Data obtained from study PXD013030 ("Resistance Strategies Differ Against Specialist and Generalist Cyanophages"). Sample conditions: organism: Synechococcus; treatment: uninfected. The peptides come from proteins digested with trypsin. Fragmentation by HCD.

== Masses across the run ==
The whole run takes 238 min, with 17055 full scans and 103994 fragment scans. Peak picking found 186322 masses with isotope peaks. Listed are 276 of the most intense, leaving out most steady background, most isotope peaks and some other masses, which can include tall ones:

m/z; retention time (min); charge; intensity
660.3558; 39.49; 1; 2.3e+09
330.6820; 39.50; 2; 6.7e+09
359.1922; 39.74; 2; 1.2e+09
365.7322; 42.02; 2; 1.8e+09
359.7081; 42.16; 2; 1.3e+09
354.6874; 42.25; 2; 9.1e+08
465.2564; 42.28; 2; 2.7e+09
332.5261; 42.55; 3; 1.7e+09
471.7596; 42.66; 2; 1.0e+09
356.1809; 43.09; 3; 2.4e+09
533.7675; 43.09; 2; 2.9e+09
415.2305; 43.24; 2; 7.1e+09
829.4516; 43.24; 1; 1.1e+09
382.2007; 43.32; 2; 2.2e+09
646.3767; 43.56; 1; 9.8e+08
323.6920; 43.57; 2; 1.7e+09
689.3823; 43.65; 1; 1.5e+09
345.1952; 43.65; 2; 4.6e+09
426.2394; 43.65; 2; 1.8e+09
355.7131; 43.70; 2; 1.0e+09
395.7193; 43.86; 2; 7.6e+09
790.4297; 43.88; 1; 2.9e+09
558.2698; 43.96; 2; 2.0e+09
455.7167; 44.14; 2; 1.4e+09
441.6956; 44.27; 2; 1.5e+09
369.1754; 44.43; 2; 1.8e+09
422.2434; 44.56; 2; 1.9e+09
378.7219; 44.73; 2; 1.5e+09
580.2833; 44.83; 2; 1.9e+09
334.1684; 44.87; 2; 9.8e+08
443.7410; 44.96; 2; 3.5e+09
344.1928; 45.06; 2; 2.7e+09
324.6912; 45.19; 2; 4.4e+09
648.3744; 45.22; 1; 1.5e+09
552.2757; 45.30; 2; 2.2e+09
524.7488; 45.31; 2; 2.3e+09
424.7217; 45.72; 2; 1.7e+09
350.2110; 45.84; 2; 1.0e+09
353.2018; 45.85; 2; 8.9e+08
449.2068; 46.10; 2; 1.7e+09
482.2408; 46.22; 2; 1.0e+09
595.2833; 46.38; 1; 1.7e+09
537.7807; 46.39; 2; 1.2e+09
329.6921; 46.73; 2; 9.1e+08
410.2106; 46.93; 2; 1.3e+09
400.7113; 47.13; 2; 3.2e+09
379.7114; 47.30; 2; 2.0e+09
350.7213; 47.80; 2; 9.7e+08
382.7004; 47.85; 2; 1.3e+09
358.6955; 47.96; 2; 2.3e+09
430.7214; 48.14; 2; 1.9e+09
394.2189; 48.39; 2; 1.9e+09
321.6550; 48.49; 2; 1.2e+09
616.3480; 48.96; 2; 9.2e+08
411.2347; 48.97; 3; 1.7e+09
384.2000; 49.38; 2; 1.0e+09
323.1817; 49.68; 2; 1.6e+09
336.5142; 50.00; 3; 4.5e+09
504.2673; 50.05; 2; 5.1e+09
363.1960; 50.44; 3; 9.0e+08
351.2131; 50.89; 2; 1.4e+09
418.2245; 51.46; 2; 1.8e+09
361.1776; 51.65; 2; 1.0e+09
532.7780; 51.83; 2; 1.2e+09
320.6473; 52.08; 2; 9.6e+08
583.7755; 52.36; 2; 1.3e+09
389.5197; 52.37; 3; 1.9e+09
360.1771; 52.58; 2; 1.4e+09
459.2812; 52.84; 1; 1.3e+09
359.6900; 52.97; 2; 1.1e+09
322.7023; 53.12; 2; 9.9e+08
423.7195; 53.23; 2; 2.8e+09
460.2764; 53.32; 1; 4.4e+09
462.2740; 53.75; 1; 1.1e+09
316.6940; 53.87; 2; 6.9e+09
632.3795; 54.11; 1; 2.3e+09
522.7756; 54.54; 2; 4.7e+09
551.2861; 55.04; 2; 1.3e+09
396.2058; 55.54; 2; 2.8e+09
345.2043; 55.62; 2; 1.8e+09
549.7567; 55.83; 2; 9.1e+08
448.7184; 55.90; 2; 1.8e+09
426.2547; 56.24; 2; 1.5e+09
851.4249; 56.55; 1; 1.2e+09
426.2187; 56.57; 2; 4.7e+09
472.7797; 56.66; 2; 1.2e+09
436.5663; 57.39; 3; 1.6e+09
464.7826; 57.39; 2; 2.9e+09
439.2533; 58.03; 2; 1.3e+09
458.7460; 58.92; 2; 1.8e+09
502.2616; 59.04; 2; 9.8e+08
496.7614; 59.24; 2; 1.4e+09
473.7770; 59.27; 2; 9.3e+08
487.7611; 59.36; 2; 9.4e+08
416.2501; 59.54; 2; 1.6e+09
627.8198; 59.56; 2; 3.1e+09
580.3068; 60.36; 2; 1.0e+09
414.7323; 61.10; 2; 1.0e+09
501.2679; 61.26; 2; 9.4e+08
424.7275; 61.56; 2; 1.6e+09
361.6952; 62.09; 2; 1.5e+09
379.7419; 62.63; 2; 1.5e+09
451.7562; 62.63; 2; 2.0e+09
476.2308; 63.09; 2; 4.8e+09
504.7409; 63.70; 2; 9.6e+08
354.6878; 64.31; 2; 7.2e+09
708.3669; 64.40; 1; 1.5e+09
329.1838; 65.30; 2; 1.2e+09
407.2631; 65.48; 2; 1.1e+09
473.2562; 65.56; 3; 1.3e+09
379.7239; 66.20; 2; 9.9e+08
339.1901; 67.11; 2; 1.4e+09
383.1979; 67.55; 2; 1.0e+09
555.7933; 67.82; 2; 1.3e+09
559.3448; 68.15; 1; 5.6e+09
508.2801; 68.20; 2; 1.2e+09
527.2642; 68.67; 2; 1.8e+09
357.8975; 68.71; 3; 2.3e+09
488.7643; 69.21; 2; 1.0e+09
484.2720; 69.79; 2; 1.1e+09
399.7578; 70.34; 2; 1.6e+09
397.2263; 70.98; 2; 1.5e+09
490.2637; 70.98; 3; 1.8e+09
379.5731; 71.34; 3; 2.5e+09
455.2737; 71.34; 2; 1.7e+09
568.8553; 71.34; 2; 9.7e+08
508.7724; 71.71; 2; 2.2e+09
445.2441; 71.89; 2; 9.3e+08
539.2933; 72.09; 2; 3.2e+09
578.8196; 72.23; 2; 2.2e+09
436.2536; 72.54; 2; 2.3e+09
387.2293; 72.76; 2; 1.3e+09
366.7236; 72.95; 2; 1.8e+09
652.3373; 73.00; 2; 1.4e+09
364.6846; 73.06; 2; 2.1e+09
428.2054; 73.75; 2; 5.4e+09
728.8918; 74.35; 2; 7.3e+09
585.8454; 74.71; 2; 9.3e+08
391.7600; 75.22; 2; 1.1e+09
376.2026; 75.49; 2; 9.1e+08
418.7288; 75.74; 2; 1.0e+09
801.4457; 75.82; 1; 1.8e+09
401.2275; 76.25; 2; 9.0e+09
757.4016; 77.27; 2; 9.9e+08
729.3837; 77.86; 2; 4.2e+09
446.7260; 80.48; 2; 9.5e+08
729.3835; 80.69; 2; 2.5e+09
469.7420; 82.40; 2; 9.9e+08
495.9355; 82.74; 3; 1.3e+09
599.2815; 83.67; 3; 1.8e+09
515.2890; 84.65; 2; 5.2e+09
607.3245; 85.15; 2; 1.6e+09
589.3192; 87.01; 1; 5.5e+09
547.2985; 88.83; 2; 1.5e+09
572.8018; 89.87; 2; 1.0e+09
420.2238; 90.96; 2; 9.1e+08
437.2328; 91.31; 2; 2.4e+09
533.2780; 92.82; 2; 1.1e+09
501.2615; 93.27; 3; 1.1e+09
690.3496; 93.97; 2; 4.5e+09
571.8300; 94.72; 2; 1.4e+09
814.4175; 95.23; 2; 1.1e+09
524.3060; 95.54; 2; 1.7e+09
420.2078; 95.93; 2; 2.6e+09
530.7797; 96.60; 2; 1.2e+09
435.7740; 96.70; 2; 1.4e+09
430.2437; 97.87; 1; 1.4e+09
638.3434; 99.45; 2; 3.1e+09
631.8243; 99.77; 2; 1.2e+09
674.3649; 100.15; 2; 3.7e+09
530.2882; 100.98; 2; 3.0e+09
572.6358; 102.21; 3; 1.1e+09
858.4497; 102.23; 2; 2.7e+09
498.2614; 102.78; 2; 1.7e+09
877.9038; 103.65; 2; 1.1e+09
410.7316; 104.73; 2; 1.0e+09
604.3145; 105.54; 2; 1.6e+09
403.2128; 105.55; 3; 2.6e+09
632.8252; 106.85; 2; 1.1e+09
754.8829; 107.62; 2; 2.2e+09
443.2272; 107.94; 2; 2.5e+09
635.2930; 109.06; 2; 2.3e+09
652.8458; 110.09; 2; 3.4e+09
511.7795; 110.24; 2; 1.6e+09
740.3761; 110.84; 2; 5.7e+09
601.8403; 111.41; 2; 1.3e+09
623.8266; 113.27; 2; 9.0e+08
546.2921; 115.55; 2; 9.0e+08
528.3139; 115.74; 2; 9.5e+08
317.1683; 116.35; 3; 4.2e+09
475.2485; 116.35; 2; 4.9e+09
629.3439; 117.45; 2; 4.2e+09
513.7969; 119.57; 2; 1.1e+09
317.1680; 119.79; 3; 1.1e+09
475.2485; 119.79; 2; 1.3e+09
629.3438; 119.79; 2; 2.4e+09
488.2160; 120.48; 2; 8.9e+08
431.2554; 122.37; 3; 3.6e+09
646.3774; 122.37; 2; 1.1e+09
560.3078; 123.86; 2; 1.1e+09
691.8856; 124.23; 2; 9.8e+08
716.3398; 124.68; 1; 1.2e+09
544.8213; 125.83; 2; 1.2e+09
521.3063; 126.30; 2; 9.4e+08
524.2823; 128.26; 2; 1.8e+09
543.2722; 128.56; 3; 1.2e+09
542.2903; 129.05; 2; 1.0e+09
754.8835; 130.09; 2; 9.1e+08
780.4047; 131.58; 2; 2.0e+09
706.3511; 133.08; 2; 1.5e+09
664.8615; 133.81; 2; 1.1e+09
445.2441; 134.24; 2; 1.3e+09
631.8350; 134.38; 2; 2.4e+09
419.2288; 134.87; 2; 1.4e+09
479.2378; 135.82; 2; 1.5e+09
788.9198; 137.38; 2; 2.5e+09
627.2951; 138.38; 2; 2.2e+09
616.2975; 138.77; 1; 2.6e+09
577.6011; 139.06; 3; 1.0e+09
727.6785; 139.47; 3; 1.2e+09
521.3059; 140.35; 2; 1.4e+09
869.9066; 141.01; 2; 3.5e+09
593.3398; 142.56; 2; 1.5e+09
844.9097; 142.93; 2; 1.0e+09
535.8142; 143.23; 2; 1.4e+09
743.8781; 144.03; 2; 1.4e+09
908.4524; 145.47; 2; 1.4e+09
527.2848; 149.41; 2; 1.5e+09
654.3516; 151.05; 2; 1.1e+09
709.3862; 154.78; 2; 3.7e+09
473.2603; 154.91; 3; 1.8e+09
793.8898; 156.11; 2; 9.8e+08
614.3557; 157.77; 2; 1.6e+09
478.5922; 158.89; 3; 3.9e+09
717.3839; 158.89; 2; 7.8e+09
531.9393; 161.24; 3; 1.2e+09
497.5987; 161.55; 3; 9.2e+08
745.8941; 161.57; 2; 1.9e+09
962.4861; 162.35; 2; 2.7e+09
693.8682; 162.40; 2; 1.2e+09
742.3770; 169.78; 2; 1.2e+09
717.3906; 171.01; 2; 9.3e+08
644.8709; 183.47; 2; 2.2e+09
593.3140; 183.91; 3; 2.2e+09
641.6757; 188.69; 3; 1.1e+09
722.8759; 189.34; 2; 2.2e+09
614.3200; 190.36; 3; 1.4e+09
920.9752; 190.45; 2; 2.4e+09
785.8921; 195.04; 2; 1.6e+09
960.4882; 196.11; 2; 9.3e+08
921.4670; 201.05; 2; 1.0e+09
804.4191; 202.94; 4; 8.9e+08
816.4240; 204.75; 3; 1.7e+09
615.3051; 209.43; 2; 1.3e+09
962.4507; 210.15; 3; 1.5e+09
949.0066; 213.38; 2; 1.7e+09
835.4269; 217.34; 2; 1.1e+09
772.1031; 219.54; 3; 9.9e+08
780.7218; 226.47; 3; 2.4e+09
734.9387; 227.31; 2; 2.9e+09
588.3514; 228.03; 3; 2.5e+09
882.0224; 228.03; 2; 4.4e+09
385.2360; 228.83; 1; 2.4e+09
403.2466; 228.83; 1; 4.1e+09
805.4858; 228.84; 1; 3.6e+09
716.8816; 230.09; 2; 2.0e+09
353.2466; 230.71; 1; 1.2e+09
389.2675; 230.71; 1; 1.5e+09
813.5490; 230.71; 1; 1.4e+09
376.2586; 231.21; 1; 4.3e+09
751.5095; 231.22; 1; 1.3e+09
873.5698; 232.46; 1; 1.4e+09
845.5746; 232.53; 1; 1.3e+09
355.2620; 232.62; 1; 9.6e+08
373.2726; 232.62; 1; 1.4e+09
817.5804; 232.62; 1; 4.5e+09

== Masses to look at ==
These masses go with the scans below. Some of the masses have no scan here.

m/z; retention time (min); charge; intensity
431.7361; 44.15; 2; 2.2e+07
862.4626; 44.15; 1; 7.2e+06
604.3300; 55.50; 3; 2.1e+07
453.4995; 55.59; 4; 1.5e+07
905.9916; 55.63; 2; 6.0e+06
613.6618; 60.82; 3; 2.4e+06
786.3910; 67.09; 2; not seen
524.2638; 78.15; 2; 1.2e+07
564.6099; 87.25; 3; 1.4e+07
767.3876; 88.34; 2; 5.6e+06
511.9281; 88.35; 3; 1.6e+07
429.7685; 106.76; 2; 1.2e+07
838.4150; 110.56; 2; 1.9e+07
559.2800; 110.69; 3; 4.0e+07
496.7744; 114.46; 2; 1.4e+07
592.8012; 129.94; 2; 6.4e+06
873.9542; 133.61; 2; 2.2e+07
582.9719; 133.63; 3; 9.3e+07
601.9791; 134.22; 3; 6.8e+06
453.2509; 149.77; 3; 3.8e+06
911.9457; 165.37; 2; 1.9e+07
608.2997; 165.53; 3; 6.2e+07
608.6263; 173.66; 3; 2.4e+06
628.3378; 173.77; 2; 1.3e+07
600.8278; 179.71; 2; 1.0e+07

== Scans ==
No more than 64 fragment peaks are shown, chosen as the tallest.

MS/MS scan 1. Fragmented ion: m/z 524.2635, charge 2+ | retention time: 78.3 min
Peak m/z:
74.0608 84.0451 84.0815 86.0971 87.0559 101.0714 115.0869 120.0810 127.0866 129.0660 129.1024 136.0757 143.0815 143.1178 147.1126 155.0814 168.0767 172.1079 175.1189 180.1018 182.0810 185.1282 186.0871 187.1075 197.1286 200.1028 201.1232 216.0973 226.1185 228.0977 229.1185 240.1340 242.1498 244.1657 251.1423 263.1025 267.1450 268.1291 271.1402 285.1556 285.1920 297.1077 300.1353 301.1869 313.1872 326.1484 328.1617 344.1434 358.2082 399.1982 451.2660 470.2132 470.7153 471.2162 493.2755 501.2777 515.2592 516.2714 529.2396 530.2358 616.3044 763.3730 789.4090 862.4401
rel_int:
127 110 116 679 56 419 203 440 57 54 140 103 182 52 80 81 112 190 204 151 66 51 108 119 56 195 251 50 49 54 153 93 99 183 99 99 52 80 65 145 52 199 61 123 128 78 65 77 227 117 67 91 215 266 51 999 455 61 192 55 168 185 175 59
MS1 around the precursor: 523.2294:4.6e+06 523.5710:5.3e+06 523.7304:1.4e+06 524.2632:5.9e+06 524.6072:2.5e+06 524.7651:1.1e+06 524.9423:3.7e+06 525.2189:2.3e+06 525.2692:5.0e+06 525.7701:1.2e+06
Interpreted peaks:
- 74.0608: immonium T
- 84.0451: immonium Q-NH3
- 101.0714: a1
- 120.0810: immonium F
- 168.0767: b2-H2O
- 175.1189: y1
- 186.0871: b2
- 251.1423: y4(2+)
- 267.1450: b3-H2O
- 268.1291: b3-NH3
- 285.1556: b3
- 501.2777: y4
- 515.2592: parent-H2O(2+)
- 529.2396: b5-H2O
- 616.3044: y5
- 763.3730: y6
- 862.4401: y7
Proposed peptide: QGVFDPQTR
Probability: 0.99

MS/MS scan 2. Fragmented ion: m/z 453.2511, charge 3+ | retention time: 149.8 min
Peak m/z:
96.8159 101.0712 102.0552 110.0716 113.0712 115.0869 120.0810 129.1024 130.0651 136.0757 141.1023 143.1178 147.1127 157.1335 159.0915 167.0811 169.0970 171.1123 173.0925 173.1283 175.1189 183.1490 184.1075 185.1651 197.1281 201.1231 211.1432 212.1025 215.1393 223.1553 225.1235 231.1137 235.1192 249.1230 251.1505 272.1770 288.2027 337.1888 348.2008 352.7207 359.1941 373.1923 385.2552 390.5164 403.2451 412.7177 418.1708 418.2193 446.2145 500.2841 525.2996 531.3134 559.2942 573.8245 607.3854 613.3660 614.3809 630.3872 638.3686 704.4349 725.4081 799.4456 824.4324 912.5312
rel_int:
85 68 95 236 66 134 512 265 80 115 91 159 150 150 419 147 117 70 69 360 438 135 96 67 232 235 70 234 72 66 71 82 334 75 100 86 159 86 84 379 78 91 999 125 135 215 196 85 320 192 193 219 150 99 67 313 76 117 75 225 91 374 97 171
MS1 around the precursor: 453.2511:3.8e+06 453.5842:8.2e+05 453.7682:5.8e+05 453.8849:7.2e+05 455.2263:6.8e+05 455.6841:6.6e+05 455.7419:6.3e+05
Interpreted peaks:
- 110.0716: immonium H
- 159.0915: immonium W
- 175.1189: y1
- 183.1490: PI-CO internal
- 184.1075: a2
- 211.1432: PI internal
- 212.1025: b2
- 223.1553: HI-CO internal
- 235.1192: PH internal
- 251.1505: HI internal
- 288.2027: y2
- 348.2008: PHI internal
- 373.1923: b6(2+)
- 385.2552: y3
- 418.2193: a4
- 446.2145: b4
- 500.2841: y4
- 525.2996: y8(2+)
- 559.2942: b5
- 573.8245: y9(2+)
- 613.3660: y5
- 799.4456: y6
- 912.5312: y7
Proposed peptide: PNPHIWLDPIR
Probability: 0.99

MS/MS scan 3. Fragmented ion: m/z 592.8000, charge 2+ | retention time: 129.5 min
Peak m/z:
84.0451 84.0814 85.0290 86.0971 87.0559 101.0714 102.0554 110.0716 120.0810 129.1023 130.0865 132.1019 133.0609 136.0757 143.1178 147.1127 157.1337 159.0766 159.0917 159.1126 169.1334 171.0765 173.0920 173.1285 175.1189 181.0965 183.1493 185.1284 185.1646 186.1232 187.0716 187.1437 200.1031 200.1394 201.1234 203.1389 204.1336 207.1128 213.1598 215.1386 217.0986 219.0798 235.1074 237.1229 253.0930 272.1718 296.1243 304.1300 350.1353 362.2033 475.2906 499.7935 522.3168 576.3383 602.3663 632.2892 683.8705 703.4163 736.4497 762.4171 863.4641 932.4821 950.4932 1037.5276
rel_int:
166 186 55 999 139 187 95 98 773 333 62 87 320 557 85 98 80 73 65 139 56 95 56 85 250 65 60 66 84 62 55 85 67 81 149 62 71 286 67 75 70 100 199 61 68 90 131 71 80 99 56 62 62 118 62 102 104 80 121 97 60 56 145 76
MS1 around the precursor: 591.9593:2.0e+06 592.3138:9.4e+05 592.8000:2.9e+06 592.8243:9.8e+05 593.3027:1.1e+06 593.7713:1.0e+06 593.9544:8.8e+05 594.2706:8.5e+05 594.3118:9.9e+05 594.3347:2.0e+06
Interpreted peaks:
- 84.0814: immonium K-NH3
- 86.0971: immonium L/I
- 120.0810: immonium F
- 129.1023: y1-H2O
- 130.0865: y1-NH3
- 147.1127: y1
- 159.0917: immonium W
- 186.1232: y2-H2O
- 204.1336: y2
- 207.1128: a2
- 217.0986: b2-H2O
- 235.1074: b2
- 304.1300: b3-H2O
- 362.2033: y4
- 475.2906: y5
- 576.3383: y6
- 762.4171: y7
- 863.4641: y8
- 932.4821: y9-H2O
- 950.4932: y9
- 1037.5276: y10
Proposed peptide: FSSTWTLGTGK
Probability: 0.99

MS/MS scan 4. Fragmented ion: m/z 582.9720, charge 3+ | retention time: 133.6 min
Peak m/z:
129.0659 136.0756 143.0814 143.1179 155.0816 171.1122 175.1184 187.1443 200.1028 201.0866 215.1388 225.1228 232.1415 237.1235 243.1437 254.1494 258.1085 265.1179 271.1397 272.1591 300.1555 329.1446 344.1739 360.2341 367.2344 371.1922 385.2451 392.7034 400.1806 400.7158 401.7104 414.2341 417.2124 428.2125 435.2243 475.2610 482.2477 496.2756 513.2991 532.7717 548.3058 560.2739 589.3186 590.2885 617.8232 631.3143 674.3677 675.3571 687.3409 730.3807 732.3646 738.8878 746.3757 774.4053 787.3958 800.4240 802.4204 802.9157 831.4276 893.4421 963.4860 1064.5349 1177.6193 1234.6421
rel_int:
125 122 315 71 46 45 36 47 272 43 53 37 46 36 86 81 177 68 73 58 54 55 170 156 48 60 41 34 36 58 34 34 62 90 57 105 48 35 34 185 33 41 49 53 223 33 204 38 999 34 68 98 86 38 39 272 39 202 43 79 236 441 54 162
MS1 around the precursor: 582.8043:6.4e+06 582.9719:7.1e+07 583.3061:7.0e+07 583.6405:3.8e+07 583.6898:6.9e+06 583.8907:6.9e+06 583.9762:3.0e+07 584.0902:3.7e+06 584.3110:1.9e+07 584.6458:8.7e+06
Interpreted peaks:
- 129.0659: AG internal
- 136.0756: immonium Y
- 143.0814: b2
- 143.1179: LG-CO internal
- 171.1122: LG internal
- 175.1184: y1
- 187.1443: IT-CO internal
- 200.1028: b3
- 201.0866: AE internal
- 215.1388: IT internal
- 232.1415: y2
- 237.1235: TY-CO internal
- 243.1437: a4
- 254.1494: GIT-H2O internal
- 258.1085: GAE internal
- 265.1179: TY internal
- 271.1397: b4
- 272.1591: GIT internal
- 300.1555: ELG internal
- 329.1446: AGAE internal
- 344.1739: y6(2+)
- 360.2341: y3
- 371.1922: GAEL internal
- 385.2451: LGIT internal
- 400.1806: b5
- 400.7158: y7(2+)
- 435.2243: GITY internal
- 475.2610: y4
- 482.2477: y8(2+)
- 532.7717: y9(2+)
- 589.3186: y10(2+)
- 590.2885: y5
- 617.8232: y11(2+)
- 674.3677: y12(2+)
- 687.3409: y6
- 730.3807: y13-NH3(2+)
- 738.8878: y13(2+)
- 774.4053: y14(2+)
- 800.4240: y7
- 802.9157: y15(2+)
- 963.4860: y8
- 1064.5349: y9
- 1177.6193: y10
- 1234.6421: y11
Proposed peptide: AAGAELGITYLPDDKGR
Probability: 0.99

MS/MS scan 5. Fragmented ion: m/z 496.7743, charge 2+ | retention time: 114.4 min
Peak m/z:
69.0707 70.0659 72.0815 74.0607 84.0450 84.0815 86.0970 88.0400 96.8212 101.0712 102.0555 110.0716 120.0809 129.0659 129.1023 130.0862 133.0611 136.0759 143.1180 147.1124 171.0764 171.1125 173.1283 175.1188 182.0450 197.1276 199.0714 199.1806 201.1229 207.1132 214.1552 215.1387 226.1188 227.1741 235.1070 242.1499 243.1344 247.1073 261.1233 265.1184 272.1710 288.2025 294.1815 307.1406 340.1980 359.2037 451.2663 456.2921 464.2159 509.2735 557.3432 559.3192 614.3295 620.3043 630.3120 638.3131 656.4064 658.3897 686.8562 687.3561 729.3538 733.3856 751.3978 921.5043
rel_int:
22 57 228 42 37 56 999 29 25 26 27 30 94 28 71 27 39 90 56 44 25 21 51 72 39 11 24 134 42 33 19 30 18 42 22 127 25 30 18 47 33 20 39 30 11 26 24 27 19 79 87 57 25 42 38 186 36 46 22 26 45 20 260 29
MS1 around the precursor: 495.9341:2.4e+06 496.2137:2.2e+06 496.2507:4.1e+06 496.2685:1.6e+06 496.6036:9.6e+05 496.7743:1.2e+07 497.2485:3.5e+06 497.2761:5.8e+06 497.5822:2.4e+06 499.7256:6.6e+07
Interpreted peaks:
- 74.0607: immonium T
- 84.0450: immonium E-H2O
- 84.0815: immonium K-NH3
- 86.0970: immonium L/I
- 101.0712: a2
- 102.0555: immonium E
- 120.0809: immonium F
- 129.0659: b2
- 129.1023: y1-H2O
- 130.0862: y1-NH3
- 143.1180: GI-CO internal
- 147.1124: y1
- 171.1125: GI internal
- 199.1806: IL-CO internal
- 214.1552: a3
- 215.1387: LE-CO internal
- 227.1741: IL internal
- 242.1499: b3
- 243.1344: LE internal
- 294.1815: y2
- 509.2735: y4
- 620.3043: y5-H2O
- 638.3131: y5
- 733.3856: y6-H2O
- 751.3978: y6
- 921.5043: y8
Proposed peptide: AGILETNFK
Probability: 0.99

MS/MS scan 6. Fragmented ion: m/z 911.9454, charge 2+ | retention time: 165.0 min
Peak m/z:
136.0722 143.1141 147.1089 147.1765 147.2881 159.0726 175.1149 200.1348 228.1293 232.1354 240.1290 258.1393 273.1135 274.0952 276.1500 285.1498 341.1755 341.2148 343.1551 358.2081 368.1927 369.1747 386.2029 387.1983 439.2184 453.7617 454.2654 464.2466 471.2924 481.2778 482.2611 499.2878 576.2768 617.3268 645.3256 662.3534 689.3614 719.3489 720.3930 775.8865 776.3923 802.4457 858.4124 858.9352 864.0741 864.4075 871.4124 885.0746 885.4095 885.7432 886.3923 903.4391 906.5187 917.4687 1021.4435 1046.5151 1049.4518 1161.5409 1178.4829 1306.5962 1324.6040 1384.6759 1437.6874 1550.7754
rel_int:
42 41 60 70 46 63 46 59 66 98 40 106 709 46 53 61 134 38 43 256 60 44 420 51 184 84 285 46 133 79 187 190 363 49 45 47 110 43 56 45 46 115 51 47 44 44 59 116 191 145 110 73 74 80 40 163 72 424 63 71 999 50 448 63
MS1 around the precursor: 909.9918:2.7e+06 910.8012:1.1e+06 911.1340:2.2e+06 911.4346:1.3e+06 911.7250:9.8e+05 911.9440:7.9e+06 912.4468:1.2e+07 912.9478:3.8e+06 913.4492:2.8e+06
Interpreted peaks:
- 358.2081: a4
- 368.1927: b4-H2O
- 369.1747: b4-NH3
- 386.2029: b4
- 439.2184: y3
- 471.2924: a5
- 481.2778: b5-H2O
- 482.2611: b5-NH3
- 499.2878: b5
- 576.2768: y4
- 645.3256: b6-NH3
- 662.3534: b6
- 689.3614: y5
- 719.3489: y11(2+)
- 775.8865: y12(2+)
- 776.3923: y12(2+) iso1
- 802.4457: y6
- 903.4391: parent-NH3(2+)
- 917.4687: y7
- 1021.4435: b9
- 1046.5151: y8
- 1161.5409: y9
- 1306.5962: y10-H2O
- 1324.6040: y10
- 1384.6759: b12
- 1437.6874: y11
- 1550.7754: y12
Proposed peptide: TGNLLYDEDLLHYEK
Probability: 0.99

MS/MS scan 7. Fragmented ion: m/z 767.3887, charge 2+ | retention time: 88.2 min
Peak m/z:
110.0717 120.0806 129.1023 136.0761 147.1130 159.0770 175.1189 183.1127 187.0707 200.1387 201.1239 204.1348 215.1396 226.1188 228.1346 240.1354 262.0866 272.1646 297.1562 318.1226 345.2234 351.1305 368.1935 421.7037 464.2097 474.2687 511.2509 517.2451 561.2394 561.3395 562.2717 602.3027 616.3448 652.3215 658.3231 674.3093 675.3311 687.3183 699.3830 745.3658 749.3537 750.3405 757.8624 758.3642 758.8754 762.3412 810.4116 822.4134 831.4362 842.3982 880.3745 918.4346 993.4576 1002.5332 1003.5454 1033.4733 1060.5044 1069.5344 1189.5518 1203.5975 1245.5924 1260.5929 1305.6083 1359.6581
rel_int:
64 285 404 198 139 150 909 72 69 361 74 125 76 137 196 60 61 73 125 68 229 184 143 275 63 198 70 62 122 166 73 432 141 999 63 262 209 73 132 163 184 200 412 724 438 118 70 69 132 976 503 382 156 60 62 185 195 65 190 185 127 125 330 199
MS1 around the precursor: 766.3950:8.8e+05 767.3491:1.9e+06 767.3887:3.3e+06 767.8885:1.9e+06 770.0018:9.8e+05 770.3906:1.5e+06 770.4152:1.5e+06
Interpreted peaks:
- 159.0770: b2
- 175.1189: y1
- 272.1646: b3
- 345.2234: y3
- 474.2687: y4
- 616.3448: b6
- 758.8754: parent-NH3(2+)
- 918.4346: y8
- 1060.5044: b10
- 1189.5518: b11
- 1245.5924: y11-NH3
- 1260.5929: b12
- 1359.6581: b13
Proposed peptide: SALSTRPSMEEAVR
Probability: 0.99

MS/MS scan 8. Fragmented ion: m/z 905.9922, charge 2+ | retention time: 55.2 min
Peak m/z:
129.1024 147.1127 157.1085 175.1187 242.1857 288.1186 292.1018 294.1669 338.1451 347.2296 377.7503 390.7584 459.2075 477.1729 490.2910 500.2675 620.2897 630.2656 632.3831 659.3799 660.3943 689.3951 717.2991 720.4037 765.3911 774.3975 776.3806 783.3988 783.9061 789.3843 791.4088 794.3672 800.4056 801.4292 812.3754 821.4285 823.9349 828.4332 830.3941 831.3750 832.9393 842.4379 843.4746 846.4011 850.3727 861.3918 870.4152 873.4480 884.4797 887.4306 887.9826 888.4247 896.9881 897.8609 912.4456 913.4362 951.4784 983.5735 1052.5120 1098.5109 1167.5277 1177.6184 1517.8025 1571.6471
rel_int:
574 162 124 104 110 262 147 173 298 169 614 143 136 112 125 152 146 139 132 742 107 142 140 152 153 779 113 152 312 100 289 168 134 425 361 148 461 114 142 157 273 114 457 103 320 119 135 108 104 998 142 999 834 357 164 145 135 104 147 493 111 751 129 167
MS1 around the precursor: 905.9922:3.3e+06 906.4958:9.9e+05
Interpreted peaks:
- 129.1024: y1-H2O
- 147.1127: y1
- 294.1669: b2
- 347.2296: y3
- 490.2910: b4
- 660.3943: b6
- 774.3975: b17-H2O(2+)
- 783.3988: b17(2+)
- 823.9349: b18-H2O(2+)
- 832.9393: b18(2+)
- 843.4746: b8-NH3
- 896.9881: parent-H2O(2+)
- 951.4784: y11
- 1052.5120: y12
- 1517.8025: y17
Proposed peptide: RHPVVAVTGSSGAGTSTVK
Probability: 0.90

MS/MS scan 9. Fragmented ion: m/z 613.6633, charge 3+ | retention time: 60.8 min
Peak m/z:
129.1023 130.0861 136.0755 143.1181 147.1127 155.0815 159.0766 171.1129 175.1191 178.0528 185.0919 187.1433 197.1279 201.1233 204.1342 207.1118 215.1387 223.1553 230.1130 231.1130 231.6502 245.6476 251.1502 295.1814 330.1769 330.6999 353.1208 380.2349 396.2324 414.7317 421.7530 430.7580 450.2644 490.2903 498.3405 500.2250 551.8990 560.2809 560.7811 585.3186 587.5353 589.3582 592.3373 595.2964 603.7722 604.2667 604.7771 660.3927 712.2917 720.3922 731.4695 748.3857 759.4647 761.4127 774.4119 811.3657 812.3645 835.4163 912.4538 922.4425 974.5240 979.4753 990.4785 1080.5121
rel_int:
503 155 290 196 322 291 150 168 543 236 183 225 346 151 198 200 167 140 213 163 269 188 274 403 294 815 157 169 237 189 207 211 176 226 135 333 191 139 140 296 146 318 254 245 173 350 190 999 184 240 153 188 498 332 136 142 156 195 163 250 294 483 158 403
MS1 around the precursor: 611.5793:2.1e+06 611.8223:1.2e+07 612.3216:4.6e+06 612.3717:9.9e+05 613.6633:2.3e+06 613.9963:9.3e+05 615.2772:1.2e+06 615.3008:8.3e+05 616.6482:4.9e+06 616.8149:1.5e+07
Relative to scan 8, this peptide measures about 28.00 Da heavier. Shared peaks include that scan's b4, b6 and y1. Shifted by that mass: that scan's y11 to 979.4753, y12 to 1080.5121.
Interpreted peaks:
- 129.1023: y1-H2O
- 130.0861: y1-NH3
- 147.1127: y1
- 230.1130: AGT internal
- 245.6476: b4(2+)
- 295.1814: b5(2+)
- 330.6999: b6(2+)
- 380.2349: b7(2+)
- 421.7530: b8-H2O(2+)
- 430.7580: b8(2+)
- 450.2644: b9-H2O(2+)
- 490.2903: b4
- 589.3582: b5
- 592.3373: y6
- 660.3927: b6
- 720.3922: y8
- 731.4695: a7
- 759.4647: b7
- 835.4163: y9
- 922.4425: y10
- 979.4753: y11
- 1080.5121: y12
Proposed peptide: RHPVVAVTGSS[+27.9949]GAGTSTVK
Probability: 0.55
Close rivals: RHPVVAVTGSSGAGTS[+27.9949]TVK, 0.10; RHPVVAVTGSSGAGTST[+27.9949]VK, 0.05; RHPVVAVTGSSGAGT[+27.9949]STVK, 0.05
Too few site-determining ions to place the modification firmly.

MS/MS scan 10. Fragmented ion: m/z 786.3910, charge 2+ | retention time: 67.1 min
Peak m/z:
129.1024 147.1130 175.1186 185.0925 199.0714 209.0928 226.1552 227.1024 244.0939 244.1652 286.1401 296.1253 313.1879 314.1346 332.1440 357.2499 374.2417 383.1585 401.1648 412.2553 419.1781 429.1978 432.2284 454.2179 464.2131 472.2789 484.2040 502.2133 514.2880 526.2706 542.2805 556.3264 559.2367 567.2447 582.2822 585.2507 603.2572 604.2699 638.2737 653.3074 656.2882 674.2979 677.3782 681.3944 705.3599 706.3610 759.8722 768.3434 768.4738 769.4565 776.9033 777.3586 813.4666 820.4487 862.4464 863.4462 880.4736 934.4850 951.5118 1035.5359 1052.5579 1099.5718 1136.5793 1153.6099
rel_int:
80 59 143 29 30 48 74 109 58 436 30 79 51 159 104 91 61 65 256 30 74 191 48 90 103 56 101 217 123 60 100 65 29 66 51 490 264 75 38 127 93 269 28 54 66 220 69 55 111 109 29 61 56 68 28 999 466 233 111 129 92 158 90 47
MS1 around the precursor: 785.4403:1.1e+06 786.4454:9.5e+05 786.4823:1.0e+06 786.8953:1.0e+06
Interpreted peaks: none made
Proposed peptide: unassigned

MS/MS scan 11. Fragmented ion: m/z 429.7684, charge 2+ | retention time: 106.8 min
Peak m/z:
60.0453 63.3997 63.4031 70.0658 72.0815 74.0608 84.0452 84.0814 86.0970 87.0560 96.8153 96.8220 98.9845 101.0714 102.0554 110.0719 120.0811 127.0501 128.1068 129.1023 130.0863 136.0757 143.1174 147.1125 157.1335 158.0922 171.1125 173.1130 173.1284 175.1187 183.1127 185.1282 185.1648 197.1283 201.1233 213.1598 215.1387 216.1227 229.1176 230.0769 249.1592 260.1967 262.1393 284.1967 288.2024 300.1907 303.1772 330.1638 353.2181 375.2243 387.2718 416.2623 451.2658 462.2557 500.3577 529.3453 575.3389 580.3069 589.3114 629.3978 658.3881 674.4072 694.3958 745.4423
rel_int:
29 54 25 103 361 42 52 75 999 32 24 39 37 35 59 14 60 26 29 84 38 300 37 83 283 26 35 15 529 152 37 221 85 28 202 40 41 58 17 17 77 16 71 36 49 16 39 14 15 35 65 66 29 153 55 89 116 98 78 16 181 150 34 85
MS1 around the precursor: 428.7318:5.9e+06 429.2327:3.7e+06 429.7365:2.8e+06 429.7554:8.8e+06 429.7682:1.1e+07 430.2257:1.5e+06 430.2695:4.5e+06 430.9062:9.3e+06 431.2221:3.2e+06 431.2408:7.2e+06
Interpreted peaks:
- 60.0453: immonium S
- 72.0815: immonium V
- 84.0814: immonium K-NH3
- 86.0970: immonium L/I
- 129.1023: y1-H2O
- 130.0863: y1-NH3
- 143.1174: AV-CO internal
- 147.1125: y1
- 157.1335: a2
- 171.1125: AV internal
- 185.1282: b2
- 185.1648: VI-CO internal
- 213.1598: VI internal
- 229.1176: ID internal
- 262.1393: y2
- 284.1967: b3
- 300.1907: VIS internal
- 375.2243: y3
- 462.2557: y4
- 575.3389: y5
- 674.4072: y6
- 745.4423: y7
Proposed peptide: LAVISIDK
Probability: 0.99
Probably co-isolated: SLELLQR (2+), giving y1 175.1187, b2 201.1233, y2 303.1772, b3 330.1638, y3 416.2623, y4 529.3453, y5 658.3881

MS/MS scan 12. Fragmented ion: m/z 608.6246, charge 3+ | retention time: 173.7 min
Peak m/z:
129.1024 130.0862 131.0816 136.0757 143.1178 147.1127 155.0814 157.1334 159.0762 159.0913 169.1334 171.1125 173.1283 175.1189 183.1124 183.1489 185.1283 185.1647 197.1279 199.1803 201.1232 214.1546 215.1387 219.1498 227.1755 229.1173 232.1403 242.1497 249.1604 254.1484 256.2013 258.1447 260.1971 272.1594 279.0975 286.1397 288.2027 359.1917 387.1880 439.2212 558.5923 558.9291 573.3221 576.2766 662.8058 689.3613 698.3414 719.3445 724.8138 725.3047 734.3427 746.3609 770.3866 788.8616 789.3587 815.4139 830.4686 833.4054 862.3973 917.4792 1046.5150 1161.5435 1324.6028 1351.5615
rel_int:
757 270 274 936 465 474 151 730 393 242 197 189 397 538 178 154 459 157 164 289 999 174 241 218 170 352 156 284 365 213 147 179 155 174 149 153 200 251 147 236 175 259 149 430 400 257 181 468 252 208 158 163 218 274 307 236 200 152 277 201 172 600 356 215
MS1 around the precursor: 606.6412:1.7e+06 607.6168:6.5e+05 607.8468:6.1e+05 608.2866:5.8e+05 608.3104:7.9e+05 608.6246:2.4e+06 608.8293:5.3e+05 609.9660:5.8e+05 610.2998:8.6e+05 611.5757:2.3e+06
Against scan 6, the neutral mass is about 0.98 Da heavier. Recurring here: scan 6's y3, y4, y5, y7, y8, y9, y10 and y11(2+). Shifted by that mass: scan 6's b4 to 387.1880.
Interpreted peaks:
- 129.1024: y1-H2O
- 130.0862: y1-NH3
- 131.0816: a2
- 136.0757: immonium Y
- 147.1127: y1
- 159.0762: b2
- 258.1447: y2-H2O
- 286.1397: GN[+0.9840]L internal
- 359.1917: a4
- 387.1880: b4
- 439.2212: y3
- 576.2766: y4
- 662.8058: y10(2+)
- 689.3613: y5
- 719.3445: y11(2+)
- 833.4054: y13(2+)
- 917.4792: y7
- 1046.5150: y8
- 1161.5435: y9
- 1324.6028: y10
Proposed peptide: TGN[+0.9840]LLYDEDLLHYEK
Probability: 0.90

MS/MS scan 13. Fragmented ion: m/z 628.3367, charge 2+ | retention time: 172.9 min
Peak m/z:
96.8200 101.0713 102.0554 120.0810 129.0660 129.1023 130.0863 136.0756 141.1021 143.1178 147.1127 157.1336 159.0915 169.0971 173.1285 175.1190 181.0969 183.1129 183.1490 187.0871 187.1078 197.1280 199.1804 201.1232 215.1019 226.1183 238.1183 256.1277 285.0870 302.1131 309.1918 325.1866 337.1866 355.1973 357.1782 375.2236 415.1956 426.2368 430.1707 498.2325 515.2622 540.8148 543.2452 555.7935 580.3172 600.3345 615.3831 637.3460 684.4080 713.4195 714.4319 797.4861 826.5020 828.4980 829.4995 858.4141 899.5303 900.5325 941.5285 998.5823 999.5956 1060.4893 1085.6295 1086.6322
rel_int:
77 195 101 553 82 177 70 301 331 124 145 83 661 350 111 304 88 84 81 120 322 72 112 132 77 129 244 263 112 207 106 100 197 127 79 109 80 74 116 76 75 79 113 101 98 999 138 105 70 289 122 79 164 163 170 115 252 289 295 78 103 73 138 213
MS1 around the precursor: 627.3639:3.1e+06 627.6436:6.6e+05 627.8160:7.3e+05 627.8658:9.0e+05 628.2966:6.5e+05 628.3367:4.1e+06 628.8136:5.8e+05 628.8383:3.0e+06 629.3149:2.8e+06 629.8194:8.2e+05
Interpreted peaks:
- 101.0713: a2
- 102.0554: immonium E
- 129.0660: b2
- 129.1023: y1-H2O
- 130.0863: y1-NH3
- 147.1127: y1
- 159.0915: immonium W
- 325.1866: PQV internal
- 357.1782: QVE internal
- 375.2236: y3
- 415.1956: WDL internal
- 430.1707: b4
- 555.7935: y9-NH3(2+)
- 600.3345: y5
- 713.4195: y6
- 826.5020: y7
- 941.5285: y8
Proposed peptide: GAWDLIPQVEK
Probability: 0.99

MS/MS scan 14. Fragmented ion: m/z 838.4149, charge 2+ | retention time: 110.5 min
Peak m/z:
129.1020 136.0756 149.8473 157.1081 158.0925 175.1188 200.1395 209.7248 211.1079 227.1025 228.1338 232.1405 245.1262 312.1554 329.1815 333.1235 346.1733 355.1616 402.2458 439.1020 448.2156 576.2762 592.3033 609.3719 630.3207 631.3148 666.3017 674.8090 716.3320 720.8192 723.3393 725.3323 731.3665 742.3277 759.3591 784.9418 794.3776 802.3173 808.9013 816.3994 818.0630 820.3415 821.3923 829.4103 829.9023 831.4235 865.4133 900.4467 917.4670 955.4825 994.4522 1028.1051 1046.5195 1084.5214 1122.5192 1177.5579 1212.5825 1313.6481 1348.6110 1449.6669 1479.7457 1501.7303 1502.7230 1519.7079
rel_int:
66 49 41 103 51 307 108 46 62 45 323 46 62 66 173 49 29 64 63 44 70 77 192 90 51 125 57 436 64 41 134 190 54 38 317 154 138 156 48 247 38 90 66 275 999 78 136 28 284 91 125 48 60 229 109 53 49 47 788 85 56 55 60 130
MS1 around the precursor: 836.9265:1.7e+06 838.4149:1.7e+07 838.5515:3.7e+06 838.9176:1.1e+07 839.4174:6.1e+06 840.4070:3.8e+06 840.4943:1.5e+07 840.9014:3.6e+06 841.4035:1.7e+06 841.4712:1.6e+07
Interpreted peaks:
- 157.1081: y1-H2O
- 158.0925: y1-NH3
- 175.1188: y1
- 227.1025: EP internal
- 245.1262: y2-NH3
- 346.1733: y3-NH3
- 592.3033: y5
- 630.3207: b5
- 723.3393: y12-NH3(2+)
- 731.3665: a6
- 742.3277: b6-NH3
- 759.3591: b6
- 829.4103: parent-H2O(2+)
- 829.9023: parent-NH3(2+)
- 900.4467: y8-NH3
- 917.4670: y8
- 955.4825: b8
- 1046.5195: y9
- 1084.5214: b9
- 1177.5579: y10
- 1212.5825: b10
- 1313.6481: b11
- 1501.7303: b13
- 1502.7230: b13 iso1
- 1519.7079: y13
Proposed peptide: RGWVMEPVEQTTSR
Probability: 0.99

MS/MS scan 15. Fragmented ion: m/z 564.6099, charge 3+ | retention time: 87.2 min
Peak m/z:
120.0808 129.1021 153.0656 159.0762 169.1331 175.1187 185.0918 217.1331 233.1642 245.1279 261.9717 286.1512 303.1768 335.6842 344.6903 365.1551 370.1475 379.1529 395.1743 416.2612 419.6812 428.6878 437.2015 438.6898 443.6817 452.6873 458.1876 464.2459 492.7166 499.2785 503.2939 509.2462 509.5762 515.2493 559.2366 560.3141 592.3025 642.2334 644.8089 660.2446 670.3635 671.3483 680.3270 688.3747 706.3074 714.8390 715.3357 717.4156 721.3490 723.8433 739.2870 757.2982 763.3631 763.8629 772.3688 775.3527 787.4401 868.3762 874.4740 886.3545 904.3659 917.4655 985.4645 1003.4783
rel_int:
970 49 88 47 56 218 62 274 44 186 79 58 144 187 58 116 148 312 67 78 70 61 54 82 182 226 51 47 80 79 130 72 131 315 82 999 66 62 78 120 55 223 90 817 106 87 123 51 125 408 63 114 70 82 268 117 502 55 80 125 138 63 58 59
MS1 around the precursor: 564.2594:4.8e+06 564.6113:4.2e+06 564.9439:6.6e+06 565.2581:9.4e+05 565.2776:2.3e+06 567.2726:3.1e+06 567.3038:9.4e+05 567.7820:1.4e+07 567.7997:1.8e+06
Compared with scan 14, this peptide measures about 15.99 Da heavier. Shared peaks include that scan's y1, y5 and y8. Moved by the same mass: scan 14's b6 to 775.3527.
Interpreted peaks:
- 175.1187: y1
- 245.1279: y2-NH3
- 464.2459: y4
- 499.2785: b4
- 515.2493: y9-NH3(2+)
- 592.3025: y5
- 721.3490: y6
- 775.3527: b6
- 917.4655: y8
Proposed peptide: RGWVM[+15.9949]EPVEQTTSR
Probability: 0.90

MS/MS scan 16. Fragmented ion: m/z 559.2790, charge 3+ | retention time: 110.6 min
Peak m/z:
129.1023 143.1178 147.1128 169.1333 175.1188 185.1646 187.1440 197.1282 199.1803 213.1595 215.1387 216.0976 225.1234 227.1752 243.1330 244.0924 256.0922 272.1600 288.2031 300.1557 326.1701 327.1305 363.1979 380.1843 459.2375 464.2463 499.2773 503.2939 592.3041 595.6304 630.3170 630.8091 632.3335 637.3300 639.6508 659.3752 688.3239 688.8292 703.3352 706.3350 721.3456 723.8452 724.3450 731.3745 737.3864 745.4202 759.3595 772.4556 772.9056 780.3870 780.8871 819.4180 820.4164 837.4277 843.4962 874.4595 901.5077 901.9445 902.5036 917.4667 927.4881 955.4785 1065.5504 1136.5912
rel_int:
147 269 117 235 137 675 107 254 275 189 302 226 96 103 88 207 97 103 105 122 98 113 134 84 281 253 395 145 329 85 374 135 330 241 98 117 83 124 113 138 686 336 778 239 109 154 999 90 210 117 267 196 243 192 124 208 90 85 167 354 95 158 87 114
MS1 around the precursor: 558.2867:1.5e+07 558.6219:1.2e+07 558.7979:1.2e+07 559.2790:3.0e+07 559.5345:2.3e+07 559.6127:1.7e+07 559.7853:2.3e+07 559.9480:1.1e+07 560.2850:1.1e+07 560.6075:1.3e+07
Same neutral mass as scan 14, in a different charge state and at about the same time. Shared peaks include that scan's b5, b6, b8, y1, y5 and y8.
Interpreted peaks:
- 175.1188: y1
- 326.1701: EPV internal
- 363.1979: y3
- 380.1843: b6(2+)
- 459.2375: y8(2+)
- 464.2463: y4
- 499.2773: b4
- 592.3041: y5
- 630.3170: b5
- 703.3352: y6-H2O
- 721.3456: y6
- 759.3595: b6
- 820.4164: y7
- 917.4667: y8
- 927.4881: a8
- 955.4785: b8
Proposed peptide: RGWVMEPVEQTTSR
Probability: 0.99

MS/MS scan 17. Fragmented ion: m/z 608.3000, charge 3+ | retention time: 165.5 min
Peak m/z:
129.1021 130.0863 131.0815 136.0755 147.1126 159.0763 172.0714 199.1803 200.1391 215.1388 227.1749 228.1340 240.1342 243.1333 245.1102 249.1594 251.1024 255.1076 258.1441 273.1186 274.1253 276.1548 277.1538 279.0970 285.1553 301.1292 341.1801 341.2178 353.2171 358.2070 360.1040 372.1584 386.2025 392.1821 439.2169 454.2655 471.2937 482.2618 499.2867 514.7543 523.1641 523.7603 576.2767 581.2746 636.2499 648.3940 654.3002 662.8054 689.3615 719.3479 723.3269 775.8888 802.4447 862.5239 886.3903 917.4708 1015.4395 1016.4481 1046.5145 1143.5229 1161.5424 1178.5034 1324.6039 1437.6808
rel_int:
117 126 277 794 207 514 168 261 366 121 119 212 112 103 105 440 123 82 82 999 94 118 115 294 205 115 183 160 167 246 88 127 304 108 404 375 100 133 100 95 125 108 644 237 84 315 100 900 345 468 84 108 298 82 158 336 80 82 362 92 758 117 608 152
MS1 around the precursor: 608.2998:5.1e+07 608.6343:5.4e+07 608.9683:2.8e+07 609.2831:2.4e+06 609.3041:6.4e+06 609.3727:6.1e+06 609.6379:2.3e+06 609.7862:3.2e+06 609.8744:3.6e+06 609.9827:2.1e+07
Same neutral mass as scan 6, in a different charge state and at about the same time. Recurring here: scan 6's y6, y7, y8, y9, y10, y11, y11(2+) and y12(2+).
Interpreted peaks:
- 129.1021: y1-H2O
- 130.0863: y1-NH3
- 131.0815: a2
- 136.0755: immonium Y
- 147.1126: y1
- 159.0763: b2
- 172.0714: GN internal
- 199.1803: LL-CO internal
- 200.1391: NL-CO internal
- 227.1749: LL internal
- 228.1340: NL internal
- 249.1594: LY-CO internal
- 251.1024: YD-CO internal
- 255.1076: b3-H2O
- 258.1441: y2-H2O
- 273.1186: b3
- 276.1548: y2
- 277.1538: LY internal
- 279.0970: YD internal
- 285.1553: GNL internal
- 301.1292: HY internal
- 341.2178: NLL internal
- 358.2070: a4
- 360.1040: DED internal
- 386.2025: b4
- 392.1821: LYD internal
- 439.2169: y3
- 471.2937: a5
- 482.2618: b5-NH3
- 499.2867: b5
- 514.7543: y8-H2O(2+)
- 523.1641: YDED internal
- 523.7603: y8(2+)
- 576.2767: y4
- 581.2746: y9(2+)
- 662.8054: y10(2+)
- 689.3615: y5
- 719.3479: y11(2+)
- 775.8888: y12(2+)
- 802.4447: y6
- 917.4708: y7
- 1046.5145: y8
- 1143.5229: y9-H2O
- 1161.5424: y9
- 1324.6039: y10
- 1437.6808: y11
Proposed peptide: TGNLLYDEDLLHYEK
Probability: 0.99

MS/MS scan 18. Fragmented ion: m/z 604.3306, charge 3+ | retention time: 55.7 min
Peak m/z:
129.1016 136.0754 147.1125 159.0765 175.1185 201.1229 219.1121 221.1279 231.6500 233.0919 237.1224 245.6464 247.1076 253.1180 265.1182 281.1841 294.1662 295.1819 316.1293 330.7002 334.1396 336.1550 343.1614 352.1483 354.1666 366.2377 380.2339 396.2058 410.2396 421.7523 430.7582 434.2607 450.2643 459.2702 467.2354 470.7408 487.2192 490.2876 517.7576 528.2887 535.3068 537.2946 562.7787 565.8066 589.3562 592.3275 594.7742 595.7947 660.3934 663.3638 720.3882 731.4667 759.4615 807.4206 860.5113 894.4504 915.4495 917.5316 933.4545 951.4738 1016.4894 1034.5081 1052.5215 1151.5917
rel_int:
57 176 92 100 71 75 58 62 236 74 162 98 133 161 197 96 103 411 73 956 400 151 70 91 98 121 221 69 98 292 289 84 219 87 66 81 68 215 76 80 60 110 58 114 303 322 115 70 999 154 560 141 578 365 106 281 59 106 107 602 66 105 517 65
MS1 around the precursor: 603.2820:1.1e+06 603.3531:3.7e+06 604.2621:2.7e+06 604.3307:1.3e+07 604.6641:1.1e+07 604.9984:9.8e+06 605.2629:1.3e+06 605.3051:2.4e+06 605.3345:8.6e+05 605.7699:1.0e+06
Same neutral mass as scan 8, in a different charge state and at about the same time. Shared peaks include that scan's b2, b4, b6, y1, y11 and y12.
Interpreted peaks:
- 129.1016: y1-H2O
- 147.1125: y1
- 159.0765: TG internal
- 201.1229: VT internal
- 245.6464: b4(2+)
- 294.1662: b2
- 295.1819: b5(2+)
- 330.7002: b6(2+)
- 380.2339: b7(2+)
- 421.7523: b8-H2O(2+)
- 430.7582: b8(2+)
- 434.2607: y4
- 450.2643: b9-H2O(2+)
- 459.2702: b9(2+)
- 467.2354: y11-H2O(2+)
- 490.2876: b4
- 517.7576: y12-H2O(2+)
- 535.3068: y5
- 537.2946: b11-H2O(2+)
- 565.8066: b12-H2O(2+)
- 589.3562: b5
- 592.3275: y6
- 660.3934: b6
- 663.3638: y7
- 720.3882: y8
- 731.4667: a7
- 759.4615: b7
- 807.4206: y9
- 860.5113: b8
- 894.4504: y10
- 917.5316: b9
- 933.4545: y11-H2O
- 951.4738: y11
- 1034.5081: y12-H2O
- 1052.5215: y12
- 1151.5917: y13
Proposed peptide: RHPVVAVTGSSGAGTSTVK
Probability: 0.99

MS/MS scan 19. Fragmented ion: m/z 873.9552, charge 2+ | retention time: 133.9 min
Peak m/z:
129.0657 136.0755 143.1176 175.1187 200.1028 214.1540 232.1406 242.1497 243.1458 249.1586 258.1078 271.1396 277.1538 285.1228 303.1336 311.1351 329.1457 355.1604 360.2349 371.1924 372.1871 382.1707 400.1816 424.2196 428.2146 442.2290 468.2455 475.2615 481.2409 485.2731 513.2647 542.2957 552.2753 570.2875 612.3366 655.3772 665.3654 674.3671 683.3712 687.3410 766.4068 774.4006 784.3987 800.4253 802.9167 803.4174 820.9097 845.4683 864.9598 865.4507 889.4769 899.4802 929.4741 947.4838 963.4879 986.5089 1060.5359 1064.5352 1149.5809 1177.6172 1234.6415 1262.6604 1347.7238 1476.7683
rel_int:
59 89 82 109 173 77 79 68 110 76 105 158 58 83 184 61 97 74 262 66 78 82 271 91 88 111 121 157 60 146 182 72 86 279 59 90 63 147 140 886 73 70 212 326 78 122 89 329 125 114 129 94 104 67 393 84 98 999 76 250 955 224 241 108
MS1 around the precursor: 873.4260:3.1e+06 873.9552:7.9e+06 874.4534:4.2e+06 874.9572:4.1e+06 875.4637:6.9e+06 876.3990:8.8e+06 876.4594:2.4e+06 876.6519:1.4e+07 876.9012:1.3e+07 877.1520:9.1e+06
The same neutral mass as scan 4, at another charge and at about the same time. The peaks in common include scan 4's y7, y8, y9, y10, y11, y12(2+), y14(2+) and y15(2+).
Interpreted peaks:
- 129.0657: AG internal
- 136.0755: immonium Y
- 175.1187: y1
- 200.1028: b3
- 232.1406: y2
- 243.1458: a4
- 249.1586: YL-CO internal
- 258.1078: GAE internal
- 271.1396: b4
- 277.1538: YL internal
- 329.1457: AGAE internal
- 360.2349: y3
- 371.1924: GAEL internal
- 372.1871: a5
- 382.1707: b5-H2O
- 400.1816: b5
- 475.2615: y4
- 485.2731: a6
- 513.2647: b6
- 542.2957: a7
- 552.2753: b7-H2O
- 570.2875: b7
- 655.3772: a8
- 665.3654: b8-H2O
- 674.3671: y12(2+)
- 683.3712: b8
- 687.3410: y6
- 766.4068: b9-H2O
- 774.4006: y14(2+)
- 800.4253: y7
- 802.9167: y15(2+)
- 803.4174: y15(2+) iso1
- 929.4741: b10-H2O
- 947.4838: b10
- 963.4879: y8
- 1064.5352: y9
- 1177.6172: y10
- 1234.6415: y11
- 1347.7238: y12
- 1476.7683: y13
Proposed peptide: AAGAELGITYLPDDKGR
Probability: 0.99

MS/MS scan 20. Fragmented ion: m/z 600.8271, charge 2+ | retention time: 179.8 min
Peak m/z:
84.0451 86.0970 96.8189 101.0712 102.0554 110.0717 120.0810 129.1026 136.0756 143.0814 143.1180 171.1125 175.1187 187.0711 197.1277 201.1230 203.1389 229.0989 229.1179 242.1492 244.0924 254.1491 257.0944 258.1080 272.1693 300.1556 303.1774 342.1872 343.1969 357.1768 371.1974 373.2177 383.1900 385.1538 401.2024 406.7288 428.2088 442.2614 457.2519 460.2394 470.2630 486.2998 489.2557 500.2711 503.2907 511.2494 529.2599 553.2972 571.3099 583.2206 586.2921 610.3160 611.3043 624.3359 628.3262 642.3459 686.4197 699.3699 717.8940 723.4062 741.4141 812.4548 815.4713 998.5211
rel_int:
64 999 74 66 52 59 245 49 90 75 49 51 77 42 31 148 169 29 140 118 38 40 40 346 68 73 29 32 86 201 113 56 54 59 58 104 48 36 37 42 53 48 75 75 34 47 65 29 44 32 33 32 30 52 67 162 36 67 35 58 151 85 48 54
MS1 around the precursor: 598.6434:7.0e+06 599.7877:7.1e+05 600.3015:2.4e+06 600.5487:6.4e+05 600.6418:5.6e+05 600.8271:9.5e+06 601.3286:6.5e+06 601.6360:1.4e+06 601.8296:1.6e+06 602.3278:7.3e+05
Interpreted peaks:
- 84.0451: immonium Q-NH3
- 86.0970: immonium L/I
- 101.0712: immonium Q
- 143.0814: AA internal
- 143.1180: AV-CO internal
- 171.1125: AV internal
- 187.0711: AD internal
- 201.1230: DI-CO internal
- 203.1389: y2
- 229.1179: DI internal
- 242.1492: b2
- 244.0924: QD internal
- 258.1080: AAD internal
- 300.1556: y3-H2O
- 343.1969: TAVA internal
- 357.1768: b3
- 371.1974: y4-H2O
- 401.2024: DITA internal
- 460.2394: y5
- 470.2630: b4
- 553.2972: b5-H2O
- 571.3099: b5
- 624.3359: b6-H2O
- 642.3459: b6
- 723.4062: b7-H2O
- 741.4141: b7
- 812.4548: b8
- 998.5211: b10
Proposed peptide: LQDITAVAADLA
Probability: 0.99

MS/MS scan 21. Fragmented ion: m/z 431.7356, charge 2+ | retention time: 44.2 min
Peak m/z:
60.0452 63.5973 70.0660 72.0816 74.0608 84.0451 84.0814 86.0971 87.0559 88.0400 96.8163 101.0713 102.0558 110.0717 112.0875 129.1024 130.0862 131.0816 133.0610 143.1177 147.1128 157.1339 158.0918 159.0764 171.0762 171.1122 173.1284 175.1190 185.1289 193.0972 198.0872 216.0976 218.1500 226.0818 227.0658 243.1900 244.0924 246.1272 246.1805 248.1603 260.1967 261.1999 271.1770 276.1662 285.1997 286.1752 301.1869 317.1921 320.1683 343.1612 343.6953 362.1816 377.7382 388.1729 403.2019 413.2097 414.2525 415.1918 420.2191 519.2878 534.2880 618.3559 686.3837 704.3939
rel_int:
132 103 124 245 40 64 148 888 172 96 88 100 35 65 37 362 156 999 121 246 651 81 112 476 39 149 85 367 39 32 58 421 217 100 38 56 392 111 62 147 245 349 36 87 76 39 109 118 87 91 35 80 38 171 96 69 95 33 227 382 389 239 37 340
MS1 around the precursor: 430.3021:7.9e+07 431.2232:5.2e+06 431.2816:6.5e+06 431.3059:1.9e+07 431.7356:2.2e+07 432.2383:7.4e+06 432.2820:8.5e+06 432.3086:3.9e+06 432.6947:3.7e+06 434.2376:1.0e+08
Interpreted peaks:
- 60.0452: a1
- 74.0608: immonium T
- 84.0814: immonium K-NH3
- 86.0971: immonium L/I
- 129.1024: y1-H2O
- 130.0862: y1-NH3
- 131.0816: a2
- 143.1177: GL-CO internal
- 147.1128: y1
- 159.0764: b2
- 171.1122: GL internal
- 198.0872: b3-H2O
- 216.0976: b3
- 218.1500: y2
- 271.1770: y3-H2O
- 343.6953: y8-H2O(2+)
- 534.2880: y6
- 686.3837: y8-H2O
- 704.3939: y8
Proposed peptide: SAGLTGSAAK
Probability: 0.99

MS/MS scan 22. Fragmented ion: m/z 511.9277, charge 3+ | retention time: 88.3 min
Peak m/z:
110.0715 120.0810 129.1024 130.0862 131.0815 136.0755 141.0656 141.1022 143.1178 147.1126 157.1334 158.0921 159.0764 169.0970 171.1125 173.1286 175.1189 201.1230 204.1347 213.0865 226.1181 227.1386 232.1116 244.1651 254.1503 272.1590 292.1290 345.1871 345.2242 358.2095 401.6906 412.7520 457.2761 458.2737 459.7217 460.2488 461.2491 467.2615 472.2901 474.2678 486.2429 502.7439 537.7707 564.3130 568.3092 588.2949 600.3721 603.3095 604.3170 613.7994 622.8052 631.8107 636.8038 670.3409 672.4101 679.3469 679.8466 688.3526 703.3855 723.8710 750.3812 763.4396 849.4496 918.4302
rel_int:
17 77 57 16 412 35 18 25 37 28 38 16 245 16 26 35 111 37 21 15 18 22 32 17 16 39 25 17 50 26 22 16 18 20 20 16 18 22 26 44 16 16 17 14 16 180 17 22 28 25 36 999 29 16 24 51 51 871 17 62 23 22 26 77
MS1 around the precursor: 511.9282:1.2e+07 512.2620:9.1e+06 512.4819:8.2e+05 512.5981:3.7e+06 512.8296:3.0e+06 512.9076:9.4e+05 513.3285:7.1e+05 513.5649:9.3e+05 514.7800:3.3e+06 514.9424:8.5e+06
The same neutral mass as scan 7, at another charge and at about the same time. The peaks in common include that scan's b2, b3, y1, y3, y4 and y8.
Interpreted peaks:
- 131.0815: a2
- 141.0656: b2-H2O
- 143.1178: AV-CO internal
- 158.0921: y1-NH3
- 159.0764: b2
- 171.1125: AV internal
- 173.1286: LS-CO internal
- 175.1189: y1
- 201.1230: LS internal
- 244.1651: a3
- 254.1503: b3-H2O
- 272.1590: b3
- 345.1871: STR internal
- 345.2242: y3
- 458.2737: LSTR internal
- 459.7217: y8(2+)
- 474.2678: y4
- 537.7707: y9(2+)
- 588.2949: y10(2+)
- 603.3095: y5
- 622.8052: y11-H2O(2+)
- 631.8107: y11(2+)
- 679.3469: y12-H2O(2+)
- 679.8466: y12-H2O(2+) iso1
- 688.3526: y12(2+)
- 723.8710: y13(2+)
- 918.4302: y8
Proposed peptide: SALSTRPSMEEAVR
Probability: 0.99

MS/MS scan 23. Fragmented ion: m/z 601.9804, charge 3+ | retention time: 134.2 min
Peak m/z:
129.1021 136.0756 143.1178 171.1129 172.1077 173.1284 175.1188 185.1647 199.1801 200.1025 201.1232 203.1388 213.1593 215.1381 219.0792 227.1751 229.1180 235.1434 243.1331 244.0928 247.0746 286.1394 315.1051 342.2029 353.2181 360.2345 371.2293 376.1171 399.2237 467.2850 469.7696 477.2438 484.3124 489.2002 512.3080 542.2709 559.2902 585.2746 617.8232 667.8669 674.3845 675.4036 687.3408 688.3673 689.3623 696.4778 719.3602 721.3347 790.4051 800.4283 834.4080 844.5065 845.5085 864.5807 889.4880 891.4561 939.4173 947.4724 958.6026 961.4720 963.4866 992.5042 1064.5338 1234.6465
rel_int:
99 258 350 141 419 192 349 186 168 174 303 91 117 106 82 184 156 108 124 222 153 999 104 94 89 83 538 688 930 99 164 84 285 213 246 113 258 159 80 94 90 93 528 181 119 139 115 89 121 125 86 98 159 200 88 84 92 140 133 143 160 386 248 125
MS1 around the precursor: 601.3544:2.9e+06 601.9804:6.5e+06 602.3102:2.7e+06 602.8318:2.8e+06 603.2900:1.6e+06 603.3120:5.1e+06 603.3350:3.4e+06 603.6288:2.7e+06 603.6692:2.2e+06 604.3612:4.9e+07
Compared with scan 19, this peptide measures about 57.02 Da heavier. Shared peaks include scan 19's y1, y3, y6, y7, y8, y9 and y11.
Interpreted peaks:
- 136.0756: immonium Y
- 172.1077: a2
- 175.1188: y1
- 200.1025: b2
- 360.2345: y3
- 559.2902: y16(3+)
- 617.8232: y11(2+)
- 687.3408: y6
- 800.4283: y7
- 963.4866: y8
- 1064.5338: y9
- 1234.6465: y11
Proposed peptide: [+57.0215]-AAGAELGITYLPDDKGR
Probability: 0.55
Close rivals: AAGAE[+57.0215]LGITYLPDDKGR, 0.10
Too few site-determining ions to place the modification firmly.

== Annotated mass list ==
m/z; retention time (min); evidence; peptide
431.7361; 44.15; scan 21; SAGLTGSAAK
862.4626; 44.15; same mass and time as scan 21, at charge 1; SAGLTGSAAK
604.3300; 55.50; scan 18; RHPVVAVTGSSGAGTSTVK
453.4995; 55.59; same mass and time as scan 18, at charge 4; RHPVVAVTGSSGAGTSTVK
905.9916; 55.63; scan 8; RHPVVAVTGSSGAGTSTVK
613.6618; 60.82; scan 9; RHPVVAVTGSS[+27.9949]GAGTSTVK (site uncertain)
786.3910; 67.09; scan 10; unlabelled
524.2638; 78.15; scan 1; QGVFDPQTR
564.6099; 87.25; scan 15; RGWVM[+15.9949]EPVEQTTSR
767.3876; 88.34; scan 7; SALSTRPSMEEAVR
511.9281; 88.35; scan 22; SALSTRPSMEEAVR
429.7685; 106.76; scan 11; LAVISIDK
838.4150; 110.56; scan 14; RGWVMEPVEQTTSR
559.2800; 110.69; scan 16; RGWVMEPVEQTTSR
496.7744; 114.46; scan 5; AGILETNFK
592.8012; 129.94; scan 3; FSSTWTLGTGK
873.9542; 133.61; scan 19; AAGAELGITYLPDDKGR
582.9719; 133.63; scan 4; AAGAELGITYLPDDKGR
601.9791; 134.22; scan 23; [+57.0215]-AAGAELGITYLPDDKGR (uncertain)
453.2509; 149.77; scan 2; PNPHIWLDPIR
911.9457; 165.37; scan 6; TGNLLYDEDLLHYEK
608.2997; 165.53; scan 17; TGNLLYDEDLLHYEK
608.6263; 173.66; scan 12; TGN[+0.9840]LLYDEDLLHYEK
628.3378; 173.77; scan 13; GAWDLIPQVEK
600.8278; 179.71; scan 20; LQDITAVAADLA